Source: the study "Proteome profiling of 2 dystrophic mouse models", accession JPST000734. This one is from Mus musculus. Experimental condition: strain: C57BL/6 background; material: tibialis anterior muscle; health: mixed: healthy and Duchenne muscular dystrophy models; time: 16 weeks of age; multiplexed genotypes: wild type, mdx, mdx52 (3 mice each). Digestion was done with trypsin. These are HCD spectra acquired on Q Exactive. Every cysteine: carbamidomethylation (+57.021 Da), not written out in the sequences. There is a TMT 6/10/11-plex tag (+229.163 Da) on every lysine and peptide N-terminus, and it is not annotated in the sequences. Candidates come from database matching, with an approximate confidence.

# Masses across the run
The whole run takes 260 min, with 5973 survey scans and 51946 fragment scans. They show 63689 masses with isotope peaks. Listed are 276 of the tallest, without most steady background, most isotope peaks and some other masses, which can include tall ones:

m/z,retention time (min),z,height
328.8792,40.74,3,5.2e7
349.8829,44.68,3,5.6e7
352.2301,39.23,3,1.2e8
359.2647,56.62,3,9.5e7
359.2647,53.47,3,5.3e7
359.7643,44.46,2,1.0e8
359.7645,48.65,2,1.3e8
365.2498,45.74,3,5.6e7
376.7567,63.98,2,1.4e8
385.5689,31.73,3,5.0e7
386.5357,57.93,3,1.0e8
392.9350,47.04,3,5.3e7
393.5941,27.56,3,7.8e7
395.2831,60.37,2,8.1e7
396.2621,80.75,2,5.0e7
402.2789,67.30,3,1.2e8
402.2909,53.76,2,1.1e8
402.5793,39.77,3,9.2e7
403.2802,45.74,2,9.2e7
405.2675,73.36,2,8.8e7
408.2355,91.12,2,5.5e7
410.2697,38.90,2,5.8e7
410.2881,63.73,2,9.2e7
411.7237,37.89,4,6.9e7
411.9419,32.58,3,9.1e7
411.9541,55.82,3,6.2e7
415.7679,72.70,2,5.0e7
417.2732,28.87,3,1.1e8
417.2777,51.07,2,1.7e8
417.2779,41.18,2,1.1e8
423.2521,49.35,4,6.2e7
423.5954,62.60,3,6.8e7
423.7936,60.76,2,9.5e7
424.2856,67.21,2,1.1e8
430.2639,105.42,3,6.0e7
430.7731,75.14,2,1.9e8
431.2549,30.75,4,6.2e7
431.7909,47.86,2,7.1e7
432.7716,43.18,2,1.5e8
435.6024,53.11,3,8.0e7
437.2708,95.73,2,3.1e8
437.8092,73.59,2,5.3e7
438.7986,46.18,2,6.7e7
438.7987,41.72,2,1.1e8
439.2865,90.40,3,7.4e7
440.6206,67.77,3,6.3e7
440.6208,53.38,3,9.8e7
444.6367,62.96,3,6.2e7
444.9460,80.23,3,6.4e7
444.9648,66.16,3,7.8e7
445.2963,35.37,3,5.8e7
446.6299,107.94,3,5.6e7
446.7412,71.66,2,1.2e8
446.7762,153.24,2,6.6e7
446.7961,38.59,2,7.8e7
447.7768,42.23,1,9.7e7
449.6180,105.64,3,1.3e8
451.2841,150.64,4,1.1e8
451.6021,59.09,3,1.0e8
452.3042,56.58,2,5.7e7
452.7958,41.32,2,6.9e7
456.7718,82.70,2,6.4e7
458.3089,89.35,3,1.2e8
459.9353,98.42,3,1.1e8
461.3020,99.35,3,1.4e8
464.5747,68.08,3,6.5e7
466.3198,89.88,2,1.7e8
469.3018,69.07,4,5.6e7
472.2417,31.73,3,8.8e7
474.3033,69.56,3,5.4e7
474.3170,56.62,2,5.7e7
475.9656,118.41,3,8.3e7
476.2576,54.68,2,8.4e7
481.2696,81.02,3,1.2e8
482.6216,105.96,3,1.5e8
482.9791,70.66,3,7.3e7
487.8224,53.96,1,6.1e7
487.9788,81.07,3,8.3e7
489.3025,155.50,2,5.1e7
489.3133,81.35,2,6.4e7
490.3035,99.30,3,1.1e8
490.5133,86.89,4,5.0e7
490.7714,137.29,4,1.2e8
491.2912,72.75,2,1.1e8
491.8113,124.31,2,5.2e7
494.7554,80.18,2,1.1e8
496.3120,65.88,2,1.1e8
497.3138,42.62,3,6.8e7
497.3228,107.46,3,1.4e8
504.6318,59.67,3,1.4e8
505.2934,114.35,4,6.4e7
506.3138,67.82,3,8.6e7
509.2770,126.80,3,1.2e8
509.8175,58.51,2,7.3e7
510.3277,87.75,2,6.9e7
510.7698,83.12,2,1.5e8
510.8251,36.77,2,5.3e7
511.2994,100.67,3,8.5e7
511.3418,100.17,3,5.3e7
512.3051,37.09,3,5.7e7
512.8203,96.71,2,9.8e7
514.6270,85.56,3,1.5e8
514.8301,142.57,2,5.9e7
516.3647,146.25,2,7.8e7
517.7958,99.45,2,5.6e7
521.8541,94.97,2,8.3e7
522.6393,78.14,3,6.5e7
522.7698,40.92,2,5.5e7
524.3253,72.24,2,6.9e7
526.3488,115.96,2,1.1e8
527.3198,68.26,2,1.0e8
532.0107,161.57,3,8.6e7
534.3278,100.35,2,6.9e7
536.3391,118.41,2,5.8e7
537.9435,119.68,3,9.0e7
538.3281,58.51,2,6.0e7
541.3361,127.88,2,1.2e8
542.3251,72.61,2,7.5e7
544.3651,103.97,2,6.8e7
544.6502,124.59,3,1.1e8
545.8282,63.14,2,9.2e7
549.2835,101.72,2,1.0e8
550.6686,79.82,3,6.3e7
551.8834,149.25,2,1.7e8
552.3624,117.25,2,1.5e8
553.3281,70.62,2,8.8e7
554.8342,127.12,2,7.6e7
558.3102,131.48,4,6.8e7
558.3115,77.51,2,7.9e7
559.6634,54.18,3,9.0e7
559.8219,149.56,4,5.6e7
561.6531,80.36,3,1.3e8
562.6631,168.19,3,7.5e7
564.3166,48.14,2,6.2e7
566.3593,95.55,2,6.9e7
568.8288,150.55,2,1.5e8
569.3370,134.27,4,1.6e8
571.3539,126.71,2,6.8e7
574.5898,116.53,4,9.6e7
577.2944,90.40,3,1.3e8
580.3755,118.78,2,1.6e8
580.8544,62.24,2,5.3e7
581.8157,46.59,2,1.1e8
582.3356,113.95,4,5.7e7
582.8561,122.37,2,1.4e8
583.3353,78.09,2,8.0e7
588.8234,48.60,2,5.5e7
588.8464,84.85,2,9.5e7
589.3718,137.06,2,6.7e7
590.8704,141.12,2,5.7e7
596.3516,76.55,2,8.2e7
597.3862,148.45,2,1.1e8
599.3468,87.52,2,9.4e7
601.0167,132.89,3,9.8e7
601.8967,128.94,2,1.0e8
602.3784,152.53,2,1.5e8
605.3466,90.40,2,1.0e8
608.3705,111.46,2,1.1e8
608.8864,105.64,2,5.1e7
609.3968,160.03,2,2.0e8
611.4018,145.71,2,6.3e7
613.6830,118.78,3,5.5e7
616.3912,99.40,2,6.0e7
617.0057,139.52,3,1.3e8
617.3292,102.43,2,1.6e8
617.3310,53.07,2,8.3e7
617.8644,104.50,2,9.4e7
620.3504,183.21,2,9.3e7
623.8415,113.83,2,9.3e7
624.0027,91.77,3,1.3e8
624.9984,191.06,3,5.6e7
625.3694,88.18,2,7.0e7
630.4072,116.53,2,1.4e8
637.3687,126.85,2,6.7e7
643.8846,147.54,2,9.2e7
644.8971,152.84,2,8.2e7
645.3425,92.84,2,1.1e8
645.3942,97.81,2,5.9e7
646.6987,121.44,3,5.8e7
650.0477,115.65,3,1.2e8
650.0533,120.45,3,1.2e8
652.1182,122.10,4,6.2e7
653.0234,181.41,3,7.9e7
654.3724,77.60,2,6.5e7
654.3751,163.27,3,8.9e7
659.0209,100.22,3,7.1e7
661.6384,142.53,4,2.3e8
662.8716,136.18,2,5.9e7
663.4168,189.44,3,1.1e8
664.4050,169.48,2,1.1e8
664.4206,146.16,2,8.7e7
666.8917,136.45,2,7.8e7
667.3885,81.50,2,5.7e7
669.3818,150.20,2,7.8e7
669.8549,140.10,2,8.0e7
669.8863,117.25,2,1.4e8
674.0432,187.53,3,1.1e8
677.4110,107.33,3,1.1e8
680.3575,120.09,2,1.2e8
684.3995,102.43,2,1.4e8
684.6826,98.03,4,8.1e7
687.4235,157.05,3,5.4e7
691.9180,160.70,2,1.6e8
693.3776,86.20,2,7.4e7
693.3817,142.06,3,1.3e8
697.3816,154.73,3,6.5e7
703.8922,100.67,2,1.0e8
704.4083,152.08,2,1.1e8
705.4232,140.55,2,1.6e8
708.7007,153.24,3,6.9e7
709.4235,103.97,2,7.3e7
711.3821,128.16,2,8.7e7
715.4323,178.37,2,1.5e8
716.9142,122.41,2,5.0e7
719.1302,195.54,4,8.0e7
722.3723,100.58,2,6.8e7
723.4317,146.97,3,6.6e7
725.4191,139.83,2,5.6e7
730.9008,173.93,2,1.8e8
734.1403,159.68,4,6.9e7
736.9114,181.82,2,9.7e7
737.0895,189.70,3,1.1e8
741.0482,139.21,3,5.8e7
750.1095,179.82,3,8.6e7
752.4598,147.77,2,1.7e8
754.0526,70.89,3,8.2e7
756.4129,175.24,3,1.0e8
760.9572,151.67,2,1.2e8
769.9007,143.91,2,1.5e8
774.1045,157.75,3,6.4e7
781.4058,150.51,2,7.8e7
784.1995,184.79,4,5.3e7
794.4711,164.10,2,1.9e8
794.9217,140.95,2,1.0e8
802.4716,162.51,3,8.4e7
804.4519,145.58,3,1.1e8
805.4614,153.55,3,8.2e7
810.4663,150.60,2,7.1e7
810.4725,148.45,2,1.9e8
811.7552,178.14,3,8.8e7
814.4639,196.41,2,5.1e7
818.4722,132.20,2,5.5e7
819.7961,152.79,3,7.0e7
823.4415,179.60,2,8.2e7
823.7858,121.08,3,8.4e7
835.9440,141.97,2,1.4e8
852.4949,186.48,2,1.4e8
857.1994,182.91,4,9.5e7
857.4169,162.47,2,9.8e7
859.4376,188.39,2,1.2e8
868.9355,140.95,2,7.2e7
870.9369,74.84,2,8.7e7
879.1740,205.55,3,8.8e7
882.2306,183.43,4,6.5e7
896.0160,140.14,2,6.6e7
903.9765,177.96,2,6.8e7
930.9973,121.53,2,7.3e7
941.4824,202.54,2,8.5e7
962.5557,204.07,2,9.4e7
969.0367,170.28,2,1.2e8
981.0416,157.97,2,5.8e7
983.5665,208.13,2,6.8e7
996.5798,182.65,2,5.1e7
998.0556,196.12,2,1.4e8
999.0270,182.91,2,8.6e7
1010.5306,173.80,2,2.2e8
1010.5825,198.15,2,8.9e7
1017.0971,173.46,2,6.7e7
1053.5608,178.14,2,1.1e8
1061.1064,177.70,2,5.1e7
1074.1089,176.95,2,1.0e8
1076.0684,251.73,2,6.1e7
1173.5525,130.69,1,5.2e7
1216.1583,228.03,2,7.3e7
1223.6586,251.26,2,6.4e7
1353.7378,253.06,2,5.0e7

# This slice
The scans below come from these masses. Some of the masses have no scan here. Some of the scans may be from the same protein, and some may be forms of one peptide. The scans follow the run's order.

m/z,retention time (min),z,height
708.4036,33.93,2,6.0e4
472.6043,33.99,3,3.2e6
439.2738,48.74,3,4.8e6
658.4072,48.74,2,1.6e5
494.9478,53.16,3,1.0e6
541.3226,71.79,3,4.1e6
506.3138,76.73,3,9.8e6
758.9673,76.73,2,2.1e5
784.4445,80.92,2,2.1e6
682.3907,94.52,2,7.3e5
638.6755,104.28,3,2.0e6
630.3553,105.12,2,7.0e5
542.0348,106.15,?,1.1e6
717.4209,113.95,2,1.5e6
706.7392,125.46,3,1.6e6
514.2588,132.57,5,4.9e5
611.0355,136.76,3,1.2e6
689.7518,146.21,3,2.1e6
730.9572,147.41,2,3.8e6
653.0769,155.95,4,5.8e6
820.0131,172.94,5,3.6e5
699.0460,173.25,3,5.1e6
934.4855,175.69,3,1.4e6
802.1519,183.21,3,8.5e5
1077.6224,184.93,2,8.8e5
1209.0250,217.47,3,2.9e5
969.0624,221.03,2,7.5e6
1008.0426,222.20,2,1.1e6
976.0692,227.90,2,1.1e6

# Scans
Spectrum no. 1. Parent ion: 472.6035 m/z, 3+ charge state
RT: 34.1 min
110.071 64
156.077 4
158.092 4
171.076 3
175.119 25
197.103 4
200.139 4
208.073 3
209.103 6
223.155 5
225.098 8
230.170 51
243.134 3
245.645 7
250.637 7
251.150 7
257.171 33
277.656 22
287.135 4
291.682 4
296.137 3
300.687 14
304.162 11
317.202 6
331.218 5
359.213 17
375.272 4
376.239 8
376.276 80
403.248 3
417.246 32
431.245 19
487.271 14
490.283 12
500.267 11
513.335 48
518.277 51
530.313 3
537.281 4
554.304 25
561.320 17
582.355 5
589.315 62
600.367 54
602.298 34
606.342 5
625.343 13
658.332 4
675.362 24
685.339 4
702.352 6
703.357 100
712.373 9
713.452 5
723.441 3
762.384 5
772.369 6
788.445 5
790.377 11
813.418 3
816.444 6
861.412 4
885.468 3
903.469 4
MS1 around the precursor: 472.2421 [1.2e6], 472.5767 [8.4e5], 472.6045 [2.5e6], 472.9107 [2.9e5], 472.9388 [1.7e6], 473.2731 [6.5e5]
Peaks accounted for: 376.276: y1 | 513.335: y2 | 257.171: y2^2 | 600.367: y3 | 300.687: y3^2 | 713.452: y4 | 317.202: b1 | 431.245: b2 | 518.277: b3 | 589.315: b4 | 703.357: b5 | 816.444: b6 | 903.469: b7 | 582.355: y3-H2O | 291.682: y3-H2O^2 | 500.267: b3-H2O | 885.468: b7-H2O | 403.248: a2 | 490.283: a3 | 561.320: a4 | 675.362: a5 | 788.445: a6 | 197.103: internal-SH-CO | 225.098: internal-SH | 110.071: imm H | 230.170: tag ion
Plausible peptides:
1. SNSANISHK | very strong
Protein: Nebulin (Neb, A0A571BF58)
Probably mixed in: EQDTSAHLER (3+, m/z 472.24): 175.119: y1 | 304.162: y2 | 417.246: y3 | 487.271: b2 | 554.304: y4 | 602.298: b3 | 625.343: y5 | 712.373: y6 | 790.377: b5 | 813.418: y7 | 861.412: b6

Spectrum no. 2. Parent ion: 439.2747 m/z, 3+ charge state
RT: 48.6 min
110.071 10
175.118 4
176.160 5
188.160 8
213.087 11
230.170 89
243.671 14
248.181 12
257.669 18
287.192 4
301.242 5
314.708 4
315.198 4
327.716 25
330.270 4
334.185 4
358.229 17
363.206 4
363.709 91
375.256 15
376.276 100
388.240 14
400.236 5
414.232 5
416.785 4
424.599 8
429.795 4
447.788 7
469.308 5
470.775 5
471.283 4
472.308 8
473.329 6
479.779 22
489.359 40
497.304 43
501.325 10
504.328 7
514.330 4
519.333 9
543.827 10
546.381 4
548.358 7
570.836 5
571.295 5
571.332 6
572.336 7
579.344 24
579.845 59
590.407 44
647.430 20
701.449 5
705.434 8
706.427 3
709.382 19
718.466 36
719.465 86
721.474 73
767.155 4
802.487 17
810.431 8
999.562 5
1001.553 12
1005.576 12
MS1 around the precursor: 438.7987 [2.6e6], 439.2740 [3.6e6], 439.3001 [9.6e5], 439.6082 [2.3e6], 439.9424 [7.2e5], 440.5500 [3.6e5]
Peaks accounted for: 376.276: y1 | 489.359: y2 | 590.407: y3 | 705.434: y4 | 802.487: y5 | 358.229: b1 | 514.330: b2 | 257.669: b2^2 | 363.709: b4^2 | 414.232: b5^2 | 470.775: b6^2 | 287.192: y3-NH3^2 | 471.283: y6-NH3^2 | 497.304: b2-NH3 | 709.382: b4-NH3 | 810.431: b5-NH3 | 230.170: tag ion | 706.427: y4 isotope
Plausible peptides:
1. QRPDTLK | very strong
Protein: Nebulin (Neb, A0A571BF58)

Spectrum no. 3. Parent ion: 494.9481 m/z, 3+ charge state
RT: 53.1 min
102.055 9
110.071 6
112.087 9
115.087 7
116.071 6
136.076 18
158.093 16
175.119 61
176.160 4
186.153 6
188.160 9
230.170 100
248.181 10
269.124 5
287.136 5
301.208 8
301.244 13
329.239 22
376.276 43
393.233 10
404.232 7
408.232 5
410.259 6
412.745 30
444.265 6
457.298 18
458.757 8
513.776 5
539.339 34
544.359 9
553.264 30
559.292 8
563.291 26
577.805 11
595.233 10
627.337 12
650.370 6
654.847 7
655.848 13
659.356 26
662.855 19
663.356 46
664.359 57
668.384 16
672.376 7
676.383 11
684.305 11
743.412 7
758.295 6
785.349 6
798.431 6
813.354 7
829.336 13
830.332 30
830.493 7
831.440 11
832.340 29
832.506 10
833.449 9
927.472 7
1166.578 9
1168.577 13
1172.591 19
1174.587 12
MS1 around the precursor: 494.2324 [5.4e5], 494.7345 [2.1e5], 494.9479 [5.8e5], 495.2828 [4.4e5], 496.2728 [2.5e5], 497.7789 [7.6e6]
Peaks accounted for: 376.276: y1 | 539.339: y2 | 668.384: y3 | 412.745: y4^2 | 513.776: y6^2 | 577.805: y7^2 | 329.239: b1 | 457.298: b2 | 659.356: b4 | 408.232: b5^2 | 650.370: y3-H2O | 404.232: y4-NH3^2 | 798.431: b5-NH3 | 927.472: b6-NH3 | 301.244: a1 | 102.055: imm E | 112.087: imm R-NH3 | 136.076: imm Y | 230.170: tag ion
Plausible peptides:
1. VQSDREYK | very strong
Protein: Nebulin (Neb, A0A571BF58)

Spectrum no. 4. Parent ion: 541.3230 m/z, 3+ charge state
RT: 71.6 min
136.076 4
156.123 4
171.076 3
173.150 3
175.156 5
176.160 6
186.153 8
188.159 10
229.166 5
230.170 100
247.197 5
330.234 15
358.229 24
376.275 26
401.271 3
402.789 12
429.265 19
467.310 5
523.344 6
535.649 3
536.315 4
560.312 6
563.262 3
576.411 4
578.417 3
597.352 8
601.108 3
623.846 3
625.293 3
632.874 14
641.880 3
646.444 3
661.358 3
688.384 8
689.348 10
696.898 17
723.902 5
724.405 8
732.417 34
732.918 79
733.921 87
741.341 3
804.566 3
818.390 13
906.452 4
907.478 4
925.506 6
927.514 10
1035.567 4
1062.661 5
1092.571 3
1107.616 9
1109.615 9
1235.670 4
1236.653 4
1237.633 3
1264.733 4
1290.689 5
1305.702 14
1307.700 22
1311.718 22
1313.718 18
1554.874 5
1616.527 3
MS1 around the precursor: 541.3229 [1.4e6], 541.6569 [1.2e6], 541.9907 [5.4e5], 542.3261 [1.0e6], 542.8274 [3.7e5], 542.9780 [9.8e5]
Peaks accounted for: 376.275: y1 | 804.566: y3 | 402.789: y3^2 | 467.310: y4^2 | 1062.661: y5 | 597.352: y6^2 | 1264.733: y7 | 632.874: y7^2 | 358.229: b1 | 429.265: b2 | 560.312: b3 | 689.348: b4 | 818.390: b5 | 623.846: b7^2 | 330.234: a1 | 401.271: a2 | 661.358: a4 | 535.649: precursor-NH3^3 | 230.170: tag ion
Plausible peptides:
1. QAMEEAKK | very strong
Protein: Nebulin (Neb, A0A571BF58)

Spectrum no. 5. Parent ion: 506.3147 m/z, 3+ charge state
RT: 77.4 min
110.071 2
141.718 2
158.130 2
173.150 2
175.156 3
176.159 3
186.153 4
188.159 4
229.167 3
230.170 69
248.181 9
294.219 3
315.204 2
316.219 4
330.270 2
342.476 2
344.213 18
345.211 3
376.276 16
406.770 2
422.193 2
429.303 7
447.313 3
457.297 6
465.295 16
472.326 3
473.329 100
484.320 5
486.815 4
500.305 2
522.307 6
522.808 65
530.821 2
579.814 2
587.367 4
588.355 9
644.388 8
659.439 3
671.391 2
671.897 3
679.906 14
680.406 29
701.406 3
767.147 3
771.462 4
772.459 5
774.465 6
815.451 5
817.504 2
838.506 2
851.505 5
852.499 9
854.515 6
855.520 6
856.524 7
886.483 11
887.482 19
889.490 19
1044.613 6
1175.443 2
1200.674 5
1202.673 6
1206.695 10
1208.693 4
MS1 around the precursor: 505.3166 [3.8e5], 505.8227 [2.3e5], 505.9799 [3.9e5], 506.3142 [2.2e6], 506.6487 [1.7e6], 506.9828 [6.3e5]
Peaks accounted for: 376.276: y1 | 473.329: y2 | 588.355: y3 | 530.821: y5^2 | 587.367: y6^2 | 344.213: b1 | 457.297: b2 | 465.295: b4^2 | 1044.613: b5 | 522.808: b5^2 | 522.307: y5-NH3^2 | 316.219: a1 | 429.303: a2 | 701.406: internal-IKDD | 230.170: tag ion | 345.211: b1 isotope
Plausible peptides:
1. NIKDDPK | very strong
Protein: Nebulin (Neb, A0A571BF58)

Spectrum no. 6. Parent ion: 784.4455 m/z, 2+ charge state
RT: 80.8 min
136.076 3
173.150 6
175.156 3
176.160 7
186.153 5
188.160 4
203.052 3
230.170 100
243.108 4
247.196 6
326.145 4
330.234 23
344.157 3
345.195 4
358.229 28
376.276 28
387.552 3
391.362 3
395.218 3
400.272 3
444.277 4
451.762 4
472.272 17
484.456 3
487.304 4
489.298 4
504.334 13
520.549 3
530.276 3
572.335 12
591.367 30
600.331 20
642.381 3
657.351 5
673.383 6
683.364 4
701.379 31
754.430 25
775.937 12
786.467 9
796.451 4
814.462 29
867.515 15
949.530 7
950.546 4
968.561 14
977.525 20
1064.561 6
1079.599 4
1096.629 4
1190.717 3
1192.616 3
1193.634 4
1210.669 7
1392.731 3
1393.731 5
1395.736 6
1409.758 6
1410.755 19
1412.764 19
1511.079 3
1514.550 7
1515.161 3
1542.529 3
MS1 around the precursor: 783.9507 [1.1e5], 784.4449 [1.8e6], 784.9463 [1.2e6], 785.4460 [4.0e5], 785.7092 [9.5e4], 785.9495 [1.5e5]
Peaks accounted for: 376.276: y1 | 504.334: y2 | 591.367: y3 | 754.430: y4 | 867.515: y5 | 968.561: y6 | 1096.629: y7 | 1210.669: y8 | 358.229: b1 | 472.272: b2 | 600.331: b3 | 701.379: b4 | 814.462: b5 | 977.525: b6 | 1064.561: b7 | 1192.616: b8 | 487.304: y2-NH3 | 950.546: y6-H2O | 1079.599: y7-NH3 | 1193.634: y8-NH3 | 683.364: b4-H2O | 796.451: b5-H2O | 330.234: a1 | 444.277: a2 | 572.335: a3 | 673.383: a4 | 786.467: a5 | 949.530: a6 | 775.937: precursor-NH3^2 | 243.108: internal-NQ | 326.145: internal-NQT-H2O | 344.157: internal-NQT | 136.076: imm Y | 230.170: tag ion
Plausible peptides:
1. QNQTLYSQK | very strong
Protein: Nebulin (Neb, A0A571BF58)

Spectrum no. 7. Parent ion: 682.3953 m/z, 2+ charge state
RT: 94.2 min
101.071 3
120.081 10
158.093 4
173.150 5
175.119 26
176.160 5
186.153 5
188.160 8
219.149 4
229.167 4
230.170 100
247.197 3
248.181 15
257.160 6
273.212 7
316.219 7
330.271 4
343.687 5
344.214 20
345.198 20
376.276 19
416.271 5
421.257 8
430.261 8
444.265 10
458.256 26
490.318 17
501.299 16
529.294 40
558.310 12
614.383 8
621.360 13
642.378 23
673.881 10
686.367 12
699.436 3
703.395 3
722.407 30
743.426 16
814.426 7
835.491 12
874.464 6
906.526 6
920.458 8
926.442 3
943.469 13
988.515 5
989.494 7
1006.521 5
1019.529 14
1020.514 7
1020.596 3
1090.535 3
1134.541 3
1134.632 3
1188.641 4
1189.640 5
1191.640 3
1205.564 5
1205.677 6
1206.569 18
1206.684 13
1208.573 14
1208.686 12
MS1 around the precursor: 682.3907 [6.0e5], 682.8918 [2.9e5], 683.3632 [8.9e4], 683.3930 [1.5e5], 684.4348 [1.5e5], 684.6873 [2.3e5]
Peaks accounted for: 376.276: y1 | 490.318: y2 | 621.360: y3 | 722.407: y4 | 835.491: y5 | 906.526: y6 | 344.214: b1 | 458.256: b2 | 529.294: b3 | 642.378: b4 | 743.426: b5 | 874.464: b6 | 988.515: b7 | 316.219: a1 | 430.261: a2 | 501.299: a3 | 614.383: a4 | 673.881: precursor-NH3^2 | 230.170: tag ion
Plausible peptides:
1. NNAITMNK | very strong
Protein: Nebulin (Neb, A0A571BF58)

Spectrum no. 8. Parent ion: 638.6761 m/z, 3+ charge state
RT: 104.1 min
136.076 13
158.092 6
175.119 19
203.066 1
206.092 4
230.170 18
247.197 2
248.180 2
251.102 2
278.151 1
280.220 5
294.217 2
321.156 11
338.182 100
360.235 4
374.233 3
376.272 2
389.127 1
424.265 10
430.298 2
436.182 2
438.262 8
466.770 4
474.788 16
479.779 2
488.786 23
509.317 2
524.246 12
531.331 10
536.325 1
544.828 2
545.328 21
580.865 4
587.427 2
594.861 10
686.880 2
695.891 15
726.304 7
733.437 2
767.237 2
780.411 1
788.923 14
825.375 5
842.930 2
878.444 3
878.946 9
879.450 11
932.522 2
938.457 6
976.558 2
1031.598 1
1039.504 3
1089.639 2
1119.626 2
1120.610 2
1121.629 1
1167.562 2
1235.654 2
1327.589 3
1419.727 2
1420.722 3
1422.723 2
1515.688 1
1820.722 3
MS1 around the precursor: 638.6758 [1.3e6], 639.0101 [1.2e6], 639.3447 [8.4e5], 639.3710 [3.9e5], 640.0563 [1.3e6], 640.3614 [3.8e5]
Peaks accounted for: 175.119: y1 | 338.182: y2 | 524.246: y4 | 726.304: y6 | 825.375: y7 | 938.457: y8 | 1039.504: y9 | 1167.562: y10 | 1327.589: y11 | 587.427: b1 | 294.217: b1^2 | 374.233: b2^2 | 438.262: b3^2 | 976.558: b4 | 488.786: b4^2 | 1089.639: b5 | 545.328: b5^2 | 594.861: b6^2 | 695.891: b8^2 | 788.923: b10^2 | 158.092: y1-NH3 | 321.156: y2-NH3 | 436.182: y3-NH3 | 479.779: b4-H2O^2 | 536.325: b5-H2O^2 | 686.880: b8-H2O^2 | 780.411: b10-NH3^2 | 203.066: internal-SD | 389.127: internal-SDAD | 136.076: imm Y | 230.170: tag ion
Plausible peptides:
1. KCQTLVSDADYR | very strong
Protein: Nebulin (Neb, A0A571BF58)

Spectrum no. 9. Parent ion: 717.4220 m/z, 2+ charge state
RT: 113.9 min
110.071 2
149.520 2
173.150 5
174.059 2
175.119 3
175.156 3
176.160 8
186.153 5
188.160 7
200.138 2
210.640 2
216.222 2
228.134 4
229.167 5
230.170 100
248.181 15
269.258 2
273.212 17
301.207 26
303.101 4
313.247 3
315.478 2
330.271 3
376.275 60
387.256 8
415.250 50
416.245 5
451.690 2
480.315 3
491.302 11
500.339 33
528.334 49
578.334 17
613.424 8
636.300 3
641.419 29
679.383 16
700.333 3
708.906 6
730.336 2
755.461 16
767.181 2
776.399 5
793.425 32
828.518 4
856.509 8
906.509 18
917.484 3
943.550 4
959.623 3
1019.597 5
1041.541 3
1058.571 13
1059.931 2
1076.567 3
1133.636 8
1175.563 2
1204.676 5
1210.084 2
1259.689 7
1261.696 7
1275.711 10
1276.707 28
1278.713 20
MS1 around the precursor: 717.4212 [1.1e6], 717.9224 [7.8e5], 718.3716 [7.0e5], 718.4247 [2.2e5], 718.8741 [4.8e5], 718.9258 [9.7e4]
Peaks accounted for: 376.275: y1 | 491.302: y2 | 578.334: y3 | 679.383: y4 | 793.425: y5 | 906.509: y6 | 1019.597: y7 | 1133.636: y8 | 301.207: b1 | 415.250: b2 | 528.334: b3 | 641.419: b4 | 755.461: b5 | 856.509: b6 | 1058.571: b8 | 776.399: y5-NH3 | 1041.541: b8-NH3 | 273.212: a1 | 387.256: a2 | 500.339: a3 | 613.424: a4 | 828.518: a6 | 708.906: precursor-NH3^2 | 200.138: internal-NL-CO | 228.134: internal-NL | 230.170: tag ion
Plausible peptides:
1. ANLINTSDK | very strong
Protein: Nebulin (Neb, A0A571BF58)

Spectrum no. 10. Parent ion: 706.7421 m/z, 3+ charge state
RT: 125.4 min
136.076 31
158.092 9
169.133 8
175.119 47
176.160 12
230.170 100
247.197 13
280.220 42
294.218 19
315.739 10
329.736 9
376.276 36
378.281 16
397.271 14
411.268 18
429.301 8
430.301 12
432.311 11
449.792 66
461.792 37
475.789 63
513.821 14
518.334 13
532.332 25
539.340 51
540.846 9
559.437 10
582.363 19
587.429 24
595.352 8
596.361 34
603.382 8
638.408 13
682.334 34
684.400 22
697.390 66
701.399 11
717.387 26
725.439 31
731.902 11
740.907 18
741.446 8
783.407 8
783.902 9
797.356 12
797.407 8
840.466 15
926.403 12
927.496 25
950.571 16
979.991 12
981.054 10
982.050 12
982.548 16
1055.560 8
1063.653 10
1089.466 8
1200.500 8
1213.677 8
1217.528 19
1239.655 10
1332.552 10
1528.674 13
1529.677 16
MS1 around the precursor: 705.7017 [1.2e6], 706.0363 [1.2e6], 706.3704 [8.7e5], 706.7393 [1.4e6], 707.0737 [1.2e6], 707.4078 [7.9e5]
Peaks accounted for: 376.276: y1 | 539.340: y2 | 638.408: y3 | 725.439: y4 | 840.466: y5 | 927.496: y6 | 1055.560: y7 | 587.429: b1 | 294.218: b1^2 | 329.736: b2^2 | 411.268: b3^2 | 950.571: b4 | 475.789: b4^2 | 1063.653: b5 | 532.332: b5^2 | 596.361: b6^2 | 697.390: b8^2 | 740.907: b9^2 | 731.902: b9-H2O^2 | 559.437: a1 | 136.076: imm Y | 230.170: tag ion
Plausible peptides:
1. KAYELQSDSVYK | very strong
Protein: Nebulin (Neb, A0A571BF58)
Probably mixed in: KPVDQYEDCYLAR (3+, m/z 705.70): 175.119: y1 | 682.334: y5 | 797.356: y6 | 926.403: y7 | 1089.466: y8 | 1217.528: y9 | 1332.552: y10 | 1528.674: y12

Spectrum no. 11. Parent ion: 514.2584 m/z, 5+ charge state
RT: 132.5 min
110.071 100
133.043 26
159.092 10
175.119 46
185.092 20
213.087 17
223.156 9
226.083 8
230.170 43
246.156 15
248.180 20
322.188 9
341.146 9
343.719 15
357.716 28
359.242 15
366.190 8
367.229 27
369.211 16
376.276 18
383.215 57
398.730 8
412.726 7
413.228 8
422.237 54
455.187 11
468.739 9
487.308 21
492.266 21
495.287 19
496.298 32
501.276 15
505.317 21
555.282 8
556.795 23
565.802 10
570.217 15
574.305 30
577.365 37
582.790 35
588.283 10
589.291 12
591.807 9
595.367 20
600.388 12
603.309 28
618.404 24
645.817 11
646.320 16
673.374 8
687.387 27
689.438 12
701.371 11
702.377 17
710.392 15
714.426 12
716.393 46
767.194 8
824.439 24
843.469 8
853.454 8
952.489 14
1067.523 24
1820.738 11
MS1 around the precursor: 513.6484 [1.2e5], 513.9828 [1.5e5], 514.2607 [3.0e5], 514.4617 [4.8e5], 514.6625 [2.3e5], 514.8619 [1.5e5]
Peaks accounted for: 175.119: y1 | 246.156: y2 | 383.215: y3 | 496.298: y4 | 595.367: y5 | 710.392: y6 | 824.439: y7 | 412.726: y7^2 | 952.489: y8 | 1067.523: y9 | 582.790: y10^2 | 367.229: b1 | 577.365: b3 | 714.426: b4 | 357.716: b4^2 | 843.469: b5 | 422.237: b5^2 | 565.802: b7^2 | 645.817: b8^2 | 366.190: y3-NH3 | 413.228: b5-H2O^2 | 556.795: b7-H2O^2 | 185.092: internal-PD-CO | 213.087: internal-PD | 322.188: internal-IHA | 341.146: internal-PDQ | 455.187: internal-PDQN | 570.217: internal-PDQND | 110.071: imm H | 133.043: imm C(cam) | 159.092: imm W | 230.170: tag ion | 646.320: b8^2 isotope
Plausible peptides:
1. HPLHEWTCLPDQNDVIHAR | very strong
Protein: Nebulin (Neb, A0A571BF58)

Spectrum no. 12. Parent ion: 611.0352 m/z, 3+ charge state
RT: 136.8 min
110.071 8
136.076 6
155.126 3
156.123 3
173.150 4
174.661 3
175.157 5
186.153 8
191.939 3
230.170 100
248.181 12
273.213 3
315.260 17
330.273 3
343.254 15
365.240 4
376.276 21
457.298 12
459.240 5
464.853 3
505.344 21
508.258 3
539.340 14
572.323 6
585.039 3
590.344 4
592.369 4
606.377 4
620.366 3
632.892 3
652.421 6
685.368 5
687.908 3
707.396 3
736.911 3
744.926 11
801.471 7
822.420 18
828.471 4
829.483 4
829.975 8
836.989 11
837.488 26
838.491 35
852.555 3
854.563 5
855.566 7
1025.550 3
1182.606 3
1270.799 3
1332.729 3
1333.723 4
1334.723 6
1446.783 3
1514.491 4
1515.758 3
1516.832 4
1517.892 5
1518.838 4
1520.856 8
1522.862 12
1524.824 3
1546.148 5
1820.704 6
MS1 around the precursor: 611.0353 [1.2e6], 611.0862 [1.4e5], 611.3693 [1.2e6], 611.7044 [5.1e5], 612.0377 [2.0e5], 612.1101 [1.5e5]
Peaks accounted for: 376.276: y1 | 539.340: y2 | 652.421: y3 | 505.344: y4^2 | 606.377: y6^2 | 687.908: y7^2 | 744.926: y8^2 | 343.254: b1 | 457.298: b2 | 620.366: b3 | 707.396: b4 | 822.420: b5 | 590.344: b6^2 | 315.260: a1 | 592.369: a3 | 136.076: imm Y | 230.170: tag ion
Plausible peptides:
1. INYSDKLYK | very strong
Protein: Nebulin (Neb, A0A571BF58)

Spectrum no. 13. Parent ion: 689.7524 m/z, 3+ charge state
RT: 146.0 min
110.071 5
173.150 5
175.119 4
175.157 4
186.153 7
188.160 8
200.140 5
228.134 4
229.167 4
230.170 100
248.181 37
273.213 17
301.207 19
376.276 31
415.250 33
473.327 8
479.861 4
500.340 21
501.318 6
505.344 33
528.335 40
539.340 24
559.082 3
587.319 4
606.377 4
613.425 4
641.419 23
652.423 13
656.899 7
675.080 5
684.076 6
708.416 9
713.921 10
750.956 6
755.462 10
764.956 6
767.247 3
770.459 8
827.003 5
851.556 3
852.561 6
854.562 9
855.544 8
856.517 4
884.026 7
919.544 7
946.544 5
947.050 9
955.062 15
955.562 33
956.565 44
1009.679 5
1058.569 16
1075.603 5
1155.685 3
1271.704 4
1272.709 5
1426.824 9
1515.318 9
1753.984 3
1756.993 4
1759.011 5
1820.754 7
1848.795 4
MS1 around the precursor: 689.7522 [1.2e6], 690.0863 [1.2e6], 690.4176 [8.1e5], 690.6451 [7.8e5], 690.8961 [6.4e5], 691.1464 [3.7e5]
Compared with scan 9, the neutral mass is about 633.41 Da heavier. Shared peaks include that scan's b1, b2, b3, b4, b5, b6, b8 and y1. Moved by the same mass: that scan's y5 to 1426.824 (y8 here).
Peaks accounted for: 376.276: y1 | 539.340: y2 | 652.423: y3 | 1009.679: y4 | 505.344: y4^2 | 606.377: y6^2 | 656.899: y7^2 | 1426.824: y8 | 713.921: y8^2 | 770.459: y9^2 | 827.003: y10^2 | 884.026: y11^2 | 301.207: b1 | 415.250: b2 | 528.335: b3 | 641.419: b4 | 755.462: b5 | 856.517: b6 | 1058.569: b8 | 708.416: b9^2 | 764.956: b10^2 | 273.213: a1 | 500.340: a3 | 613.425: a4 | 684.076: precursor-NH3^3 | 200.140: internal-NL-CO | 228.134: internal-NL | 230.170: tag ion
Plausible peptides:
1. ANLINTSDKLYK | very strong
Protein: Nebulin (Neb, A0A571BF58)

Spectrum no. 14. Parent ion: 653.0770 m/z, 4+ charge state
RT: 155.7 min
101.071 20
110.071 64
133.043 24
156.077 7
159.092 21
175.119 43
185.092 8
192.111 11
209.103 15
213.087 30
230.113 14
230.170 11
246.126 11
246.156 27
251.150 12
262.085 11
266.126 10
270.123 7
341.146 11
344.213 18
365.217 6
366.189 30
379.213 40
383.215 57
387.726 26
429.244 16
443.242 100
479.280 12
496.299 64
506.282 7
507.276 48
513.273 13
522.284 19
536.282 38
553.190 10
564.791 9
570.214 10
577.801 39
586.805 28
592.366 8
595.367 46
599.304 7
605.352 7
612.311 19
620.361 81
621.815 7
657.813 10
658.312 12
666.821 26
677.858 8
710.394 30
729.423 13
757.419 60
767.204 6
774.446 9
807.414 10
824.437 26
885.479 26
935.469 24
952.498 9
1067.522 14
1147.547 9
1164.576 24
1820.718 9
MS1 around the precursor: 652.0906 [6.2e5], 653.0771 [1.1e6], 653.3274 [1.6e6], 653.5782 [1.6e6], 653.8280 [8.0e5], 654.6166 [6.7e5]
Peaks accounted for: 175.119: y1 | 246.156: y2 | 383.215: y3 | 192.111: y3^2 | 496.299: y4 | 595.367: y5 | 710.394: y6 | 824.437: y7 | 952.498: y8 | 1067.522: y9 | 1164.576: y10 | 344.213: b1 | 507.276: b2 | 620.361: b3 | 757.419: b4 | 379.213: b4^2 | 885.479: b5 | 443.242: b5^2 | 536.282: b6^2 | 586.805: b7^2 | 666.821: b8^2 | 366.189: y3-NH3 | 807.414: y7-NH3 | 935.469: y8-NH3 | 1147.547: y10-NH3 | 577.801: b7-H2O^2 | 657.813: b8-H2O^2 | 658.312: b8-NH3^2 | 479.280: a2 | 592.366: a3 | 729.423: a4 | 185.092: internal-PD-CO | 209.103: internal-HA | 213.087: internal-PD | 251.150: internal-LH | 262.085: internal-TC | 266.126: internal-HQ | 341.146: internal-PDQ | 570.214: internal-PDQND | 101.071: imm Q | 110.071: imm H | 133.043: imm C(cam) | 159.092: imm W | 230.170: tag ion
Plausible peptides:
1. NYLHQWTCLPDQNDVIHAR | very strong
Protein: Nebulin (Neb, A0A571BF58)

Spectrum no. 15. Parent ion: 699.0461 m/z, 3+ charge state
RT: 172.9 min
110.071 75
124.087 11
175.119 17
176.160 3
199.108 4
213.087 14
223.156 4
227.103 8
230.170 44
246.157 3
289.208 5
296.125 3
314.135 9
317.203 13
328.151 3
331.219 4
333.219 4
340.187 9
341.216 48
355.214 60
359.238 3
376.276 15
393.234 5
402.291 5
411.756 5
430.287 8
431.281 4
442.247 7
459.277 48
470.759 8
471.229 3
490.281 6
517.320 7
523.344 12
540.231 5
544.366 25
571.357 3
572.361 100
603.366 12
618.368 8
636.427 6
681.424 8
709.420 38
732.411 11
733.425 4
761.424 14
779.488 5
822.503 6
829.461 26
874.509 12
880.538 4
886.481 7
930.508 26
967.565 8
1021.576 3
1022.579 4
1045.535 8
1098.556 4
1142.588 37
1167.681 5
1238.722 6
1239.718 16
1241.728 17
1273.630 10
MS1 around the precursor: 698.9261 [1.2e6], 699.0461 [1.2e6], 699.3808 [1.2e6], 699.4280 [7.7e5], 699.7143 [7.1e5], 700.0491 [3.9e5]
Peaks accounted for: 175.119: y1 | 246.157: y2 | 359.238: y3 | 490.281: y4 | 603.366: y5 | 732.411: y6 | 829.461: y7 | 930.508: y8 | 1045.535: y9 | 1142.588: y10 | 1273.630: y11 | 331.219: b1 | 459.277: b2 | 572.361: b3 | 709.420: b4 | 355.214: b4^2 | 822.503: b5 | 411.756: b5^2 | 442.247: b2-NH3 | 431.281: a2 | 544.366: a3 | 681.424: a4 | 199.108: internal-TP | 213.087: internal-PD | 227.103: internal-PE | 296.125: internal-PDT-H2O | 314.135: internal-PDT | 328.151: internal-TPE | 340.187: internal-PEI | 471.229: internal-PEIM | 540.231: internal-PDTPE | 110.071: imm H | 230.170: tag ion | 733.425: y6 isotope
Plausible peptides:
1. TQIHIMPDTPEIMLAR | very strong
Protein: Nebulin (Neb, A0A571BF58)

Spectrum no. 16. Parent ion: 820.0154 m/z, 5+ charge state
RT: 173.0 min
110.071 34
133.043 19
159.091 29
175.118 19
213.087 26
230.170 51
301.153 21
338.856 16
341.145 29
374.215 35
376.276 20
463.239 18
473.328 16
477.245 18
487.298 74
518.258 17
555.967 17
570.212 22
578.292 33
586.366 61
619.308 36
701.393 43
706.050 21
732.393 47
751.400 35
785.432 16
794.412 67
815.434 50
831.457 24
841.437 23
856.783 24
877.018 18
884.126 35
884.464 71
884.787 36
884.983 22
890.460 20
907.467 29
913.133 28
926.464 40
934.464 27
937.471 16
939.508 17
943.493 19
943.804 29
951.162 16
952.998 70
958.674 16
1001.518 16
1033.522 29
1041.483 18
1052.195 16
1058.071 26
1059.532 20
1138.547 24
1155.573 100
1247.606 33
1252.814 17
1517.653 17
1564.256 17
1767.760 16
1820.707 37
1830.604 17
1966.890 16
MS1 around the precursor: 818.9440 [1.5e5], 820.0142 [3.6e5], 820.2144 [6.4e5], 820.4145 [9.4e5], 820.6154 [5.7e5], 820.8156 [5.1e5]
Peaks accounted for: 175.118: y1 | 374.215: y3 | 487.298: y4 | 586.366: y5 | 701.393: y6 | 815.434: y7 | 943.493: y8 | 1155.573: y10 | 578.292: y10^2 | 518.258: b2 | 619.308: b3 | 732.393: b4 | 831.457: b5 | 1033.522: b7 | 1247.606: b9 | 884.464: b11^2 | 952.998: b12^2 | 1001.518: b13^2 | 1058.071: b14^2 | 751.400: b15^3 | 794.412: b16^3 | 926.464: y8-NH3 | 463.239: y8-H2O^2 | 1041.483: y9-NH3 | 1138.547: y10-NH3 | 213.087: internal-PD | 341.145: internal-PDQ | 477.245: internal-PLHE | 570.212: internal-PDQND | 110.071: imm H | 133.043: imm C(cam) | 159.091: imm W | 230.170: tag ion
Plausible peptides:
1. CQTLVSDVDYKHPLHEWTCLPDQNDVIQAR | very strong
Protein: Nebulin (Neb, A0A571BF58)

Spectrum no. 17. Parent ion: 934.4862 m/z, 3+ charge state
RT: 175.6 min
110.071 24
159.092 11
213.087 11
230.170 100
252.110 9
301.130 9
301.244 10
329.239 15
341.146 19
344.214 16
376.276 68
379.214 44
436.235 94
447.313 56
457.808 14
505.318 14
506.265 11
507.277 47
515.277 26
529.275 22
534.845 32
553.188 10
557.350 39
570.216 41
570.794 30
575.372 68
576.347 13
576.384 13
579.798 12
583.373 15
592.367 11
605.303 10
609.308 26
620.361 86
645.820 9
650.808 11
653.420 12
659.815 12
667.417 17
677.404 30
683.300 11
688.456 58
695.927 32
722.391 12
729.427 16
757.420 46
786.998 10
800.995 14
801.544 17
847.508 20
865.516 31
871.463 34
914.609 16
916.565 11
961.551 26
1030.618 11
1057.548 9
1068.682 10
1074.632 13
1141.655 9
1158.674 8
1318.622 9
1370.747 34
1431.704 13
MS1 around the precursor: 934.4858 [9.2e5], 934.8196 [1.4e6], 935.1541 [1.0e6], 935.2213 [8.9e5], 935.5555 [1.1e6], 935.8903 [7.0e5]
Peaks accounted for: 376.276: y1 | 447.313: y2 | 575.372: y3 | 688.456: y4 | 801.544: y5 | 916.565: y6 | 1030.618: y7 | 1158.674: y8 | 1370.747: y10 | 344.214: b1 | 507.277: b2 | 620.361: b3 | 757.420: b4 | 379.214: b4^2 | 871.463: b5 | 436.235: b5^2 | 1057.548: b6 | 529.275: b6^2 | 579.798: b7^2 | 1318.622: b8 | 659.815: b8^2 | 1431.704: b9 | 570.794: b7-H2O^2 | 650.808: b8-H2O^2 | 592.367: a3 | 729.427: a4 | 213.087: internal-PD | 252.110: internal-HN | 301.130: internal-NW | 341.146: internal-PDQ | 570.216: internal-PDQND | 683.300: internal-PDQNDI | 110.071: imm H | 159.092: imm W | 230.170: tag ion | 576.384: y3 isotope
Plausible peptides:
1. NYLHNWTCLPDQNDIIQAK | very strong
Protein: Nebulin (Neb, A0A571BF58)
Probably mixed in: VLDKPGPPAGPLEINGLTAEK (3+, m/z 935.22): 505.318: y2 | 557.350: b3 | 677.404: y4 | 847.508: y6 | 914.609: b4 | 961.551: y7 | 1068.682: b6 | 1074.632: y8

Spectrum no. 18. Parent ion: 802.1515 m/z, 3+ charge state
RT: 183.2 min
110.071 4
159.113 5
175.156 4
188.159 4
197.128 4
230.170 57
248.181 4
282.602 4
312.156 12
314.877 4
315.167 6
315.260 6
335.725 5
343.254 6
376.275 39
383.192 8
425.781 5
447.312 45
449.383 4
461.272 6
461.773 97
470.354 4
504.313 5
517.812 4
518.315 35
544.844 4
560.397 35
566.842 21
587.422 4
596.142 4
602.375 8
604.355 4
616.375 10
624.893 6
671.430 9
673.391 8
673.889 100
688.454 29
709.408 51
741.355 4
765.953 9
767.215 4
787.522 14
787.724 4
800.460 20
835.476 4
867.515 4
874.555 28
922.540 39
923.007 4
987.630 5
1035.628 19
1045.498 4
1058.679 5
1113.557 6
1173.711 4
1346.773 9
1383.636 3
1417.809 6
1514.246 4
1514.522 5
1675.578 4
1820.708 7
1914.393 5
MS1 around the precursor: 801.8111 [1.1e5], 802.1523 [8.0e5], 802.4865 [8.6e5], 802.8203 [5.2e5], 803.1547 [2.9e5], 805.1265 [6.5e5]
Peaks accounted for: 376.275: y1 | 447.312: y2 | 560.397: y3 | 688.454: y4 | 787.522: y5 | 874.555: y6 | 1058.679: y8 | 1173.711: y9 | 587.422: b1 | 922.540: b4 | 461.773: b4^2 | 1035.628: b5 | 518.315: b5^2 | 566.842: b6^2 | 616.375: b7^2 | 1346.773: b8 | 673.889: b8^2 | 1417.809: b9 | 709.408: b9^2 | 765.953: b10^2 | 671.430: y4-NH3 | 800.460: b11-H2O^2 | 197.128: internal-PV | 312.156: internal-PVD | 315.167: internal-SVQ | 383.192: internal-PVDA | 230.170: tag ion
Plausible peptides:
1. KGYDLPVDAISVQLAK | very strong
Protein: Nebulin (Neb, A0A571BF58)

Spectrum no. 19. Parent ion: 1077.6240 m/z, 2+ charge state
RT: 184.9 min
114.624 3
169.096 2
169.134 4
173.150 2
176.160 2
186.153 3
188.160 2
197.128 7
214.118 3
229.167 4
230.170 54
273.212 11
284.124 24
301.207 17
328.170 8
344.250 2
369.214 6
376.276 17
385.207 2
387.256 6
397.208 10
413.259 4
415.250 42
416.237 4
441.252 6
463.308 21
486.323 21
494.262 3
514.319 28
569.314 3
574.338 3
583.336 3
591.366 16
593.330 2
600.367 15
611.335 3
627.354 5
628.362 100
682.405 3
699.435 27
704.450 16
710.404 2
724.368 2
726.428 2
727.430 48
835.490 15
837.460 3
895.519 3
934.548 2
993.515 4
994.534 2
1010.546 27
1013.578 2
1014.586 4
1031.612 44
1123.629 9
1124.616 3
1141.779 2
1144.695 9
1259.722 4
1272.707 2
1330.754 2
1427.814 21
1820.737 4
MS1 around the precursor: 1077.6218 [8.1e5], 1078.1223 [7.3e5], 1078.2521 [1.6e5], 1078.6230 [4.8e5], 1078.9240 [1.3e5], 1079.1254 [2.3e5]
Peaks accounted for: 376.276: y1 | 463.308: y2 | 591.366: y3 | 704.450: y4 | 835.490: y5 | 1031.612: y7 | 1144.695: y8 | 1259.722: y9 | 1330.754: y10 | 1427.814: y11 | 301.207: b1 | 415.250: b2 | 514.319: b3 | 628.362: b4 | 727.430: b5 | 895.519: b7 | 1010.546: b8 | 1123.629: b9 | 574.338: y3-NH3 | 1014.586: y7-NH3 | 611.335: b4-NH3 | 710.404: b5-NH3 | 993.515: b8-NH3 | 273.212: a1 | 387.256: a2 | 486.323: a3 | 600.367: a4 | 699.435: a5 | 169.096: internal-PA | 169.134: internal-VP-CO | 197.128: internal-VP | 214.118: internal-NV | 284.124: internal-PAD | 328.170: internal-PVM | 397.208: internal-PADI | 441.252: internal-IPVM | 494.262: internal-PADIP | 569.314: internal-PVMLQ | 593.330: internal-PADIPV | 230.170: tag ion | 994.534: b8-NH3 isotope | 1124.616: b9 isotope
Plausible peptides:
1. ANVNVPADIPVMLQSK | very strong
Protein: Nebulin (Neb, A0A571BF58)

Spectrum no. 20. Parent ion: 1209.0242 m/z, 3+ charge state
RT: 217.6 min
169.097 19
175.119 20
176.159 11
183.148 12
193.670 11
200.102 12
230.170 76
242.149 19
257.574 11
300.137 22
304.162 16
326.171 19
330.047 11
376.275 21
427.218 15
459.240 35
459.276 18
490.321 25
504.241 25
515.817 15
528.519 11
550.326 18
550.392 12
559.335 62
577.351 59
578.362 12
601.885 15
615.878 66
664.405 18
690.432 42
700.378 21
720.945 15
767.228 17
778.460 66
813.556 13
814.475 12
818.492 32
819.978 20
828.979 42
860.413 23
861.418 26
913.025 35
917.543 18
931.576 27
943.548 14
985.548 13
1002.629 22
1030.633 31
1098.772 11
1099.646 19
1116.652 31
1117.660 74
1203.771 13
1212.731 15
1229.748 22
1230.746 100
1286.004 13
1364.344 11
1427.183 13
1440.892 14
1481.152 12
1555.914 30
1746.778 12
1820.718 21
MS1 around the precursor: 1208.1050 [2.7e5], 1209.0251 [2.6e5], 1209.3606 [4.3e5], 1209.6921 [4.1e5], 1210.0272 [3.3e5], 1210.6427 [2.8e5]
Peaks accounted for: 376.275: y1 | 490.321: y2 | 577.351: y3 | 690.432: y4 | 818.492: y5 | 931.576: y6 | 1002.629: y7 | 1116.652: y8 | 1229.748: y9 | 917.543: b4 | 459.276: b4^2 | 1030.633: b5 | 515.817: b5^2 | 1117.660: b6 | 559.335: b6^2 | 1230.746: b7 | 615.878: b7^2 | 664.405: b8^2 | 1440.892: b9 | 720.945: b9^2 | 1555.914: b10 | 778.460: b10^2 | 828.979: b11^2 | 913.025: b13^2 | 1099.646: b6-H2O | 550.326: b6-H2O^2 | 1212.731: b7-H2O | 819.978: b11-H2O^2 | 169.097: internal-PA | 200.102: internal-QA | 242.149: internal-LQ | 300.137: internal-PAM | 326.171: internal-PLD | 427.218: internal-PLDT | 230.170: tag ion | 578.362: y3 isotope
Plausible peptides:
1. DKTNISLPLDTPAMLQAQINALQISNK | very strong
Protein: Nebulin (Neb, A0A571BF58)

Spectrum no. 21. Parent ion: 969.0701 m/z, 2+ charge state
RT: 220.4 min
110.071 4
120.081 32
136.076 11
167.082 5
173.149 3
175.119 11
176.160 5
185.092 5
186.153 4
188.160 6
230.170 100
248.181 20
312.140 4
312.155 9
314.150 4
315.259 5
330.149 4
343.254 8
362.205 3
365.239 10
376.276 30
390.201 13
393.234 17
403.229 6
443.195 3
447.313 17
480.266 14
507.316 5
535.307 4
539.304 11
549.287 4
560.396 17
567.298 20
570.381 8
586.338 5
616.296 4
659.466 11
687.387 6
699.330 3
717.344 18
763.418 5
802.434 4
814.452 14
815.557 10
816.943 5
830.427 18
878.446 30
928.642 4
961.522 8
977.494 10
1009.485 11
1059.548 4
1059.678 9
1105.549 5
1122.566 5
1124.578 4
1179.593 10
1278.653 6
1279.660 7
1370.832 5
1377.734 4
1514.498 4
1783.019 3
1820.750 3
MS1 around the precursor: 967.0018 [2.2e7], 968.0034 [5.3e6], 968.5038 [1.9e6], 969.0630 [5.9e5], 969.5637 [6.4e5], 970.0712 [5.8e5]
Peaks accounted for: 376.276: y1 | 447.313: y2 | 560.396: y3 | 659.466: y4 | 815.557: y6 | 928.642: y7 | 1059.678: y8 | 1370.832: y11 | 393.234: b1 | 480.266: b2 | 567.298: b3 | 763.418: b5 | 878.446: b6 | 1009.485: b7 | 1122.566: b8 | 1179.593: b9 | 1278.653: b10 | 1377.734: b11 | 549.287: b3-H2O | 365.239: a1 | 539.304: a3 | 312.155: internal-PVD | 443.195: internal-PVDM | 136.076: imm Y | 230.170: tag ion | 1279.660: b10 isotope
Plausible peptides:
1. YSSPVDMLGVVLAK | strong
Protein: Nebulin (Neb, A0A571BF58)

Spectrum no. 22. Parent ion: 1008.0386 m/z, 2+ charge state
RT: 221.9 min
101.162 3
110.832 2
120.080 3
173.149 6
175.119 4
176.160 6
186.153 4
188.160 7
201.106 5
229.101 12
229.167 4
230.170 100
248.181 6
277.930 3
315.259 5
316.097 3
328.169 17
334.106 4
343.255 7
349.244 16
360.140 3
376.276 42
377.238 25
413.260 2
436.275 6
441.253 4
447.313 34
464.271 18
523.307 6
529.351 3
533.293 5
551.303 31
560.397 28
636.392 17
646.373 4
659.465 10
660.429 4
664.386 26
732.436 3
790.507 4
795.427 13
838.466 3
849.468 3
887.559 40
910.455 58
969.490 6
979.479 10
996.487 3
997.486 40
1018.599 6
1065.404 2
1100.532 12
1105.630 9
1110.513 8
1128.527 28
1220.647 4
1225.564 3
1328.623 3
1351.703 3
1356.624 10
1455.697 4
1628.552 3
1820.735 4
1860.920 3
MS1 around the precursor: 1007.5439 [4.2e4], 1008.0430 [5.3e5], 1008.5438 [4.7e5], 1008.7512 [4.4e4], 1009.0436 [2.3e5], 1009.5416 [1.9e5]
Peaks accounted for: 376.276: y1 | 447.313: y2 | 560.397: y3 | 659.465: y4 | 790.507: y5 | 887.559: y6 | 1018.599: y7 | 1105.630: y8 | 1220.647: y9 | 1351.703: y10 | 377.238: b1 | 464.271: b2 | 551.303: b3 | 664.386: b4 | 795.427: b5 | 910.455: b6 | 997.486: b7 | 1128.527: b8 | 1356.624: b10 | 1455.697: b11 | 533.293: b3-H2O | 646.373: b4-H2O | 979.479: b7-H2O | 1110.513: b8-H2O | 349.244: a1 | 436.275: a2 | 523.307: a3 | 636.392: a4 | 969.490: a7 | 1100.532: a8 | 1328.623: a10 | 201.106: internal-MP-CO | 229.101: internal-MP | 316.097: internal-MDS-H2O | 328.169: internal-PMV | 334.106: internal-MDS | 360.140: internal-MPM | 441.253: internal-PMVL | 120.080: imm F | 230.170: tag ion
Plausible peptides:
1. FSSLMDSMPMVLAK | very strong
Protein: Nebulin (Neb, A0A571BF58)

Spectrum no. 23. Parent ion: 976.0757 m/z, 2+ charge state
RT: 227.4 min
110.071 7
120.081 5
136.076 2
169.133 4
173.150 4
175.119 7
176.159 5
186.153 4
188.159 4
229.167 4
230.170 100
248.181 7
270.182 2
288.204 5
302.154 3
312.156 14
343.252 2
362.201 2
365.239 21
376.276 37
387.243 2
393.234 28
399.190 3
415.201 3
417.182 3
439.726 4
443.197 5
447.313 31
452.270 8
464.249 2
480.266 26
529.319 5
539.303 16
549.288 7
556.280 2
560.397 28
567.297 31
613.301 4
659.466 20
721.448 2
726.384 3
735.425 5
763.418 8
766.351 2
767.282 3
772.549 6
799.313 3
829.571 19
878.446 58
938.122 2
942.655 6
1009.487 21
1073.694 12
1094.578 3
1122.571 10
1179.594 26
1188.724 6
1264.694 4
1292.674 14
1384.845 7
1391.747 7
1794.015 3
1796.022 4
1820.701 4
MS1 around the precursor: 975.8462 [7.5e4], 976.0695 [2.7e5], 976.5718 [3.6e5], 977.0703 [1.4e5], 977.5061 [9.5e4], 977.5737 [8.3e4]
Peaks accounted for: 376.276: y1 | 447.313: y2 | 560.397: y3 | 659.466: y4 | 772.549: y5 | 829.571: y6 | 942.655: y7 | 1073.694: y8 | 1188.724: y9 | 1384.845: y11 | 393.234: b1 | 480.266: b2 | 567.297: b3 | 763.418: b5 | 878.446: b6 | 1009.487: b7 | 1122.571: b8 | 1179.594: b9 | 1292.674: b10 | 1391.747: b11 | 549.288: b3-H2O | 365.239: a1 | 452.270: a2 | 539.303: a3 | 735.425: a5 | 1094.578: a8 | 1264.694: a10 | 270.182: internal-GIV | 302.154: internal-MLG | 312.156: internal-PVD | 399.190: internal-SPVD | 417.182: internal-DMLG | 443.197: internal-PVDM | 556.280: internal-PVDML | 613.301: internal-PVDMLG | 136.076: imm Y | 230.170: tag ion
Plausible peptides:
1. YSSPVDMLGIVLAK | strong
Protein: Nebulin (Neb, A0A571BF58)

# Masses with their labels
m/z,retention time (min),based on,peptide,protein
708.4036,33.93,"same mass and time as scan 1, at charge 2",SNSANISHK,Neb
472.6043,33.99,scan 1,SNSANISHK,Neb
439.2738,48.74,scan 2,QRPDTLK,Neb
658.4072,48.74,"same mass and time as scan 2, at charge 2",QRPDTLK,Neb
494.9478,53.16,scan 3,VQSDREYK,Neb
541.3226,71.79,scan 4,QAMEEAKK,Neb
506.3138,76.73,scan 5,NIKDDPK,Neb
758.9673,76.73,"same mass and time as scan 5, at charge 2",NIKDDPK,Neb
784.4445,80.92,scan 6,QNQTLYSQK,Neb
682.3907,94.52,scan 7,NNAITMNK,Neb
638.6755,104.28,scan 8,KCQTLVSDADYR,Neb
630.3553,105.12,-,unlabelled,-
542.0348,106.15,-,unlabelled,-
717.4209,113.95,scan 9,ANLINTSDK,Neb
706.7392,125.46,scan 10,KAYELQSDSVYK,Neb
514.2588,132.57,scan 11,HPLHEWTCLPDQNDVIHAR,Neb
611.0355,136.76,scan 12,INYSDKLYK,Neb
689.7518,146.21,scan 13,ANLINTSDKLYK,Neb
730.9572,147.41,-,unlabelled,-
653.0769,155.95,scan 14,NYLHQWTCLPDQNDVIHAR,Neb
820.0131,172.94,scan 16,CQTLVSDVDYKHPLHEWTCLPDQNDVIQAR,Neb
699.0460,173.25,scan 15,TQIHIMPDTPEIMLAR,Neb
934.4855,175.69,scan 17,NYLHNWTCLPDQNDIIQAK,Neb
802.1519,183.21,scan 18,KGYDLPVDAISVQLAK,Neb
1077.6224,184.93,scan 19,ANVNVPADIPVMLQSK,Neb
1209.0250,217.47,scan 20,DKTNISLPLDTPAMLQAQINALQISNK,Neb
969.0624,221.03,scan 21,YSSPVDMLGVVLAK,Neb
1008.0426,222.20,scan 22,FSSLMDSMPMVLAK,Neb
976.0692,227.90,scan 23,YSSPVDMLGIVLAK,Neb

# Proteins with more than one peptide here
- Scans 1, 2, 3, 4, 5, 6, 7, 8, 9, 10, 11, 12, 13, 14, 15, 16, 17, 18, 19, 20, 21, 22 and 23: 23 peptides of Nebulin (Neb, A0A571BF58). These scans cover residues 2257-2265, 2277-2292, 2500-2511, 2562-2568, 2595-2639, 2694-2707, 2951-2958, 2970-2985, 3107-3125, 3484-3491, 3550-3557, 3567-3580, 3582-3611, 3659-3665, 3718-3726, 3958-3966, 4079-4109, 4183-4209 and 4428-4443 of its 7523 residues.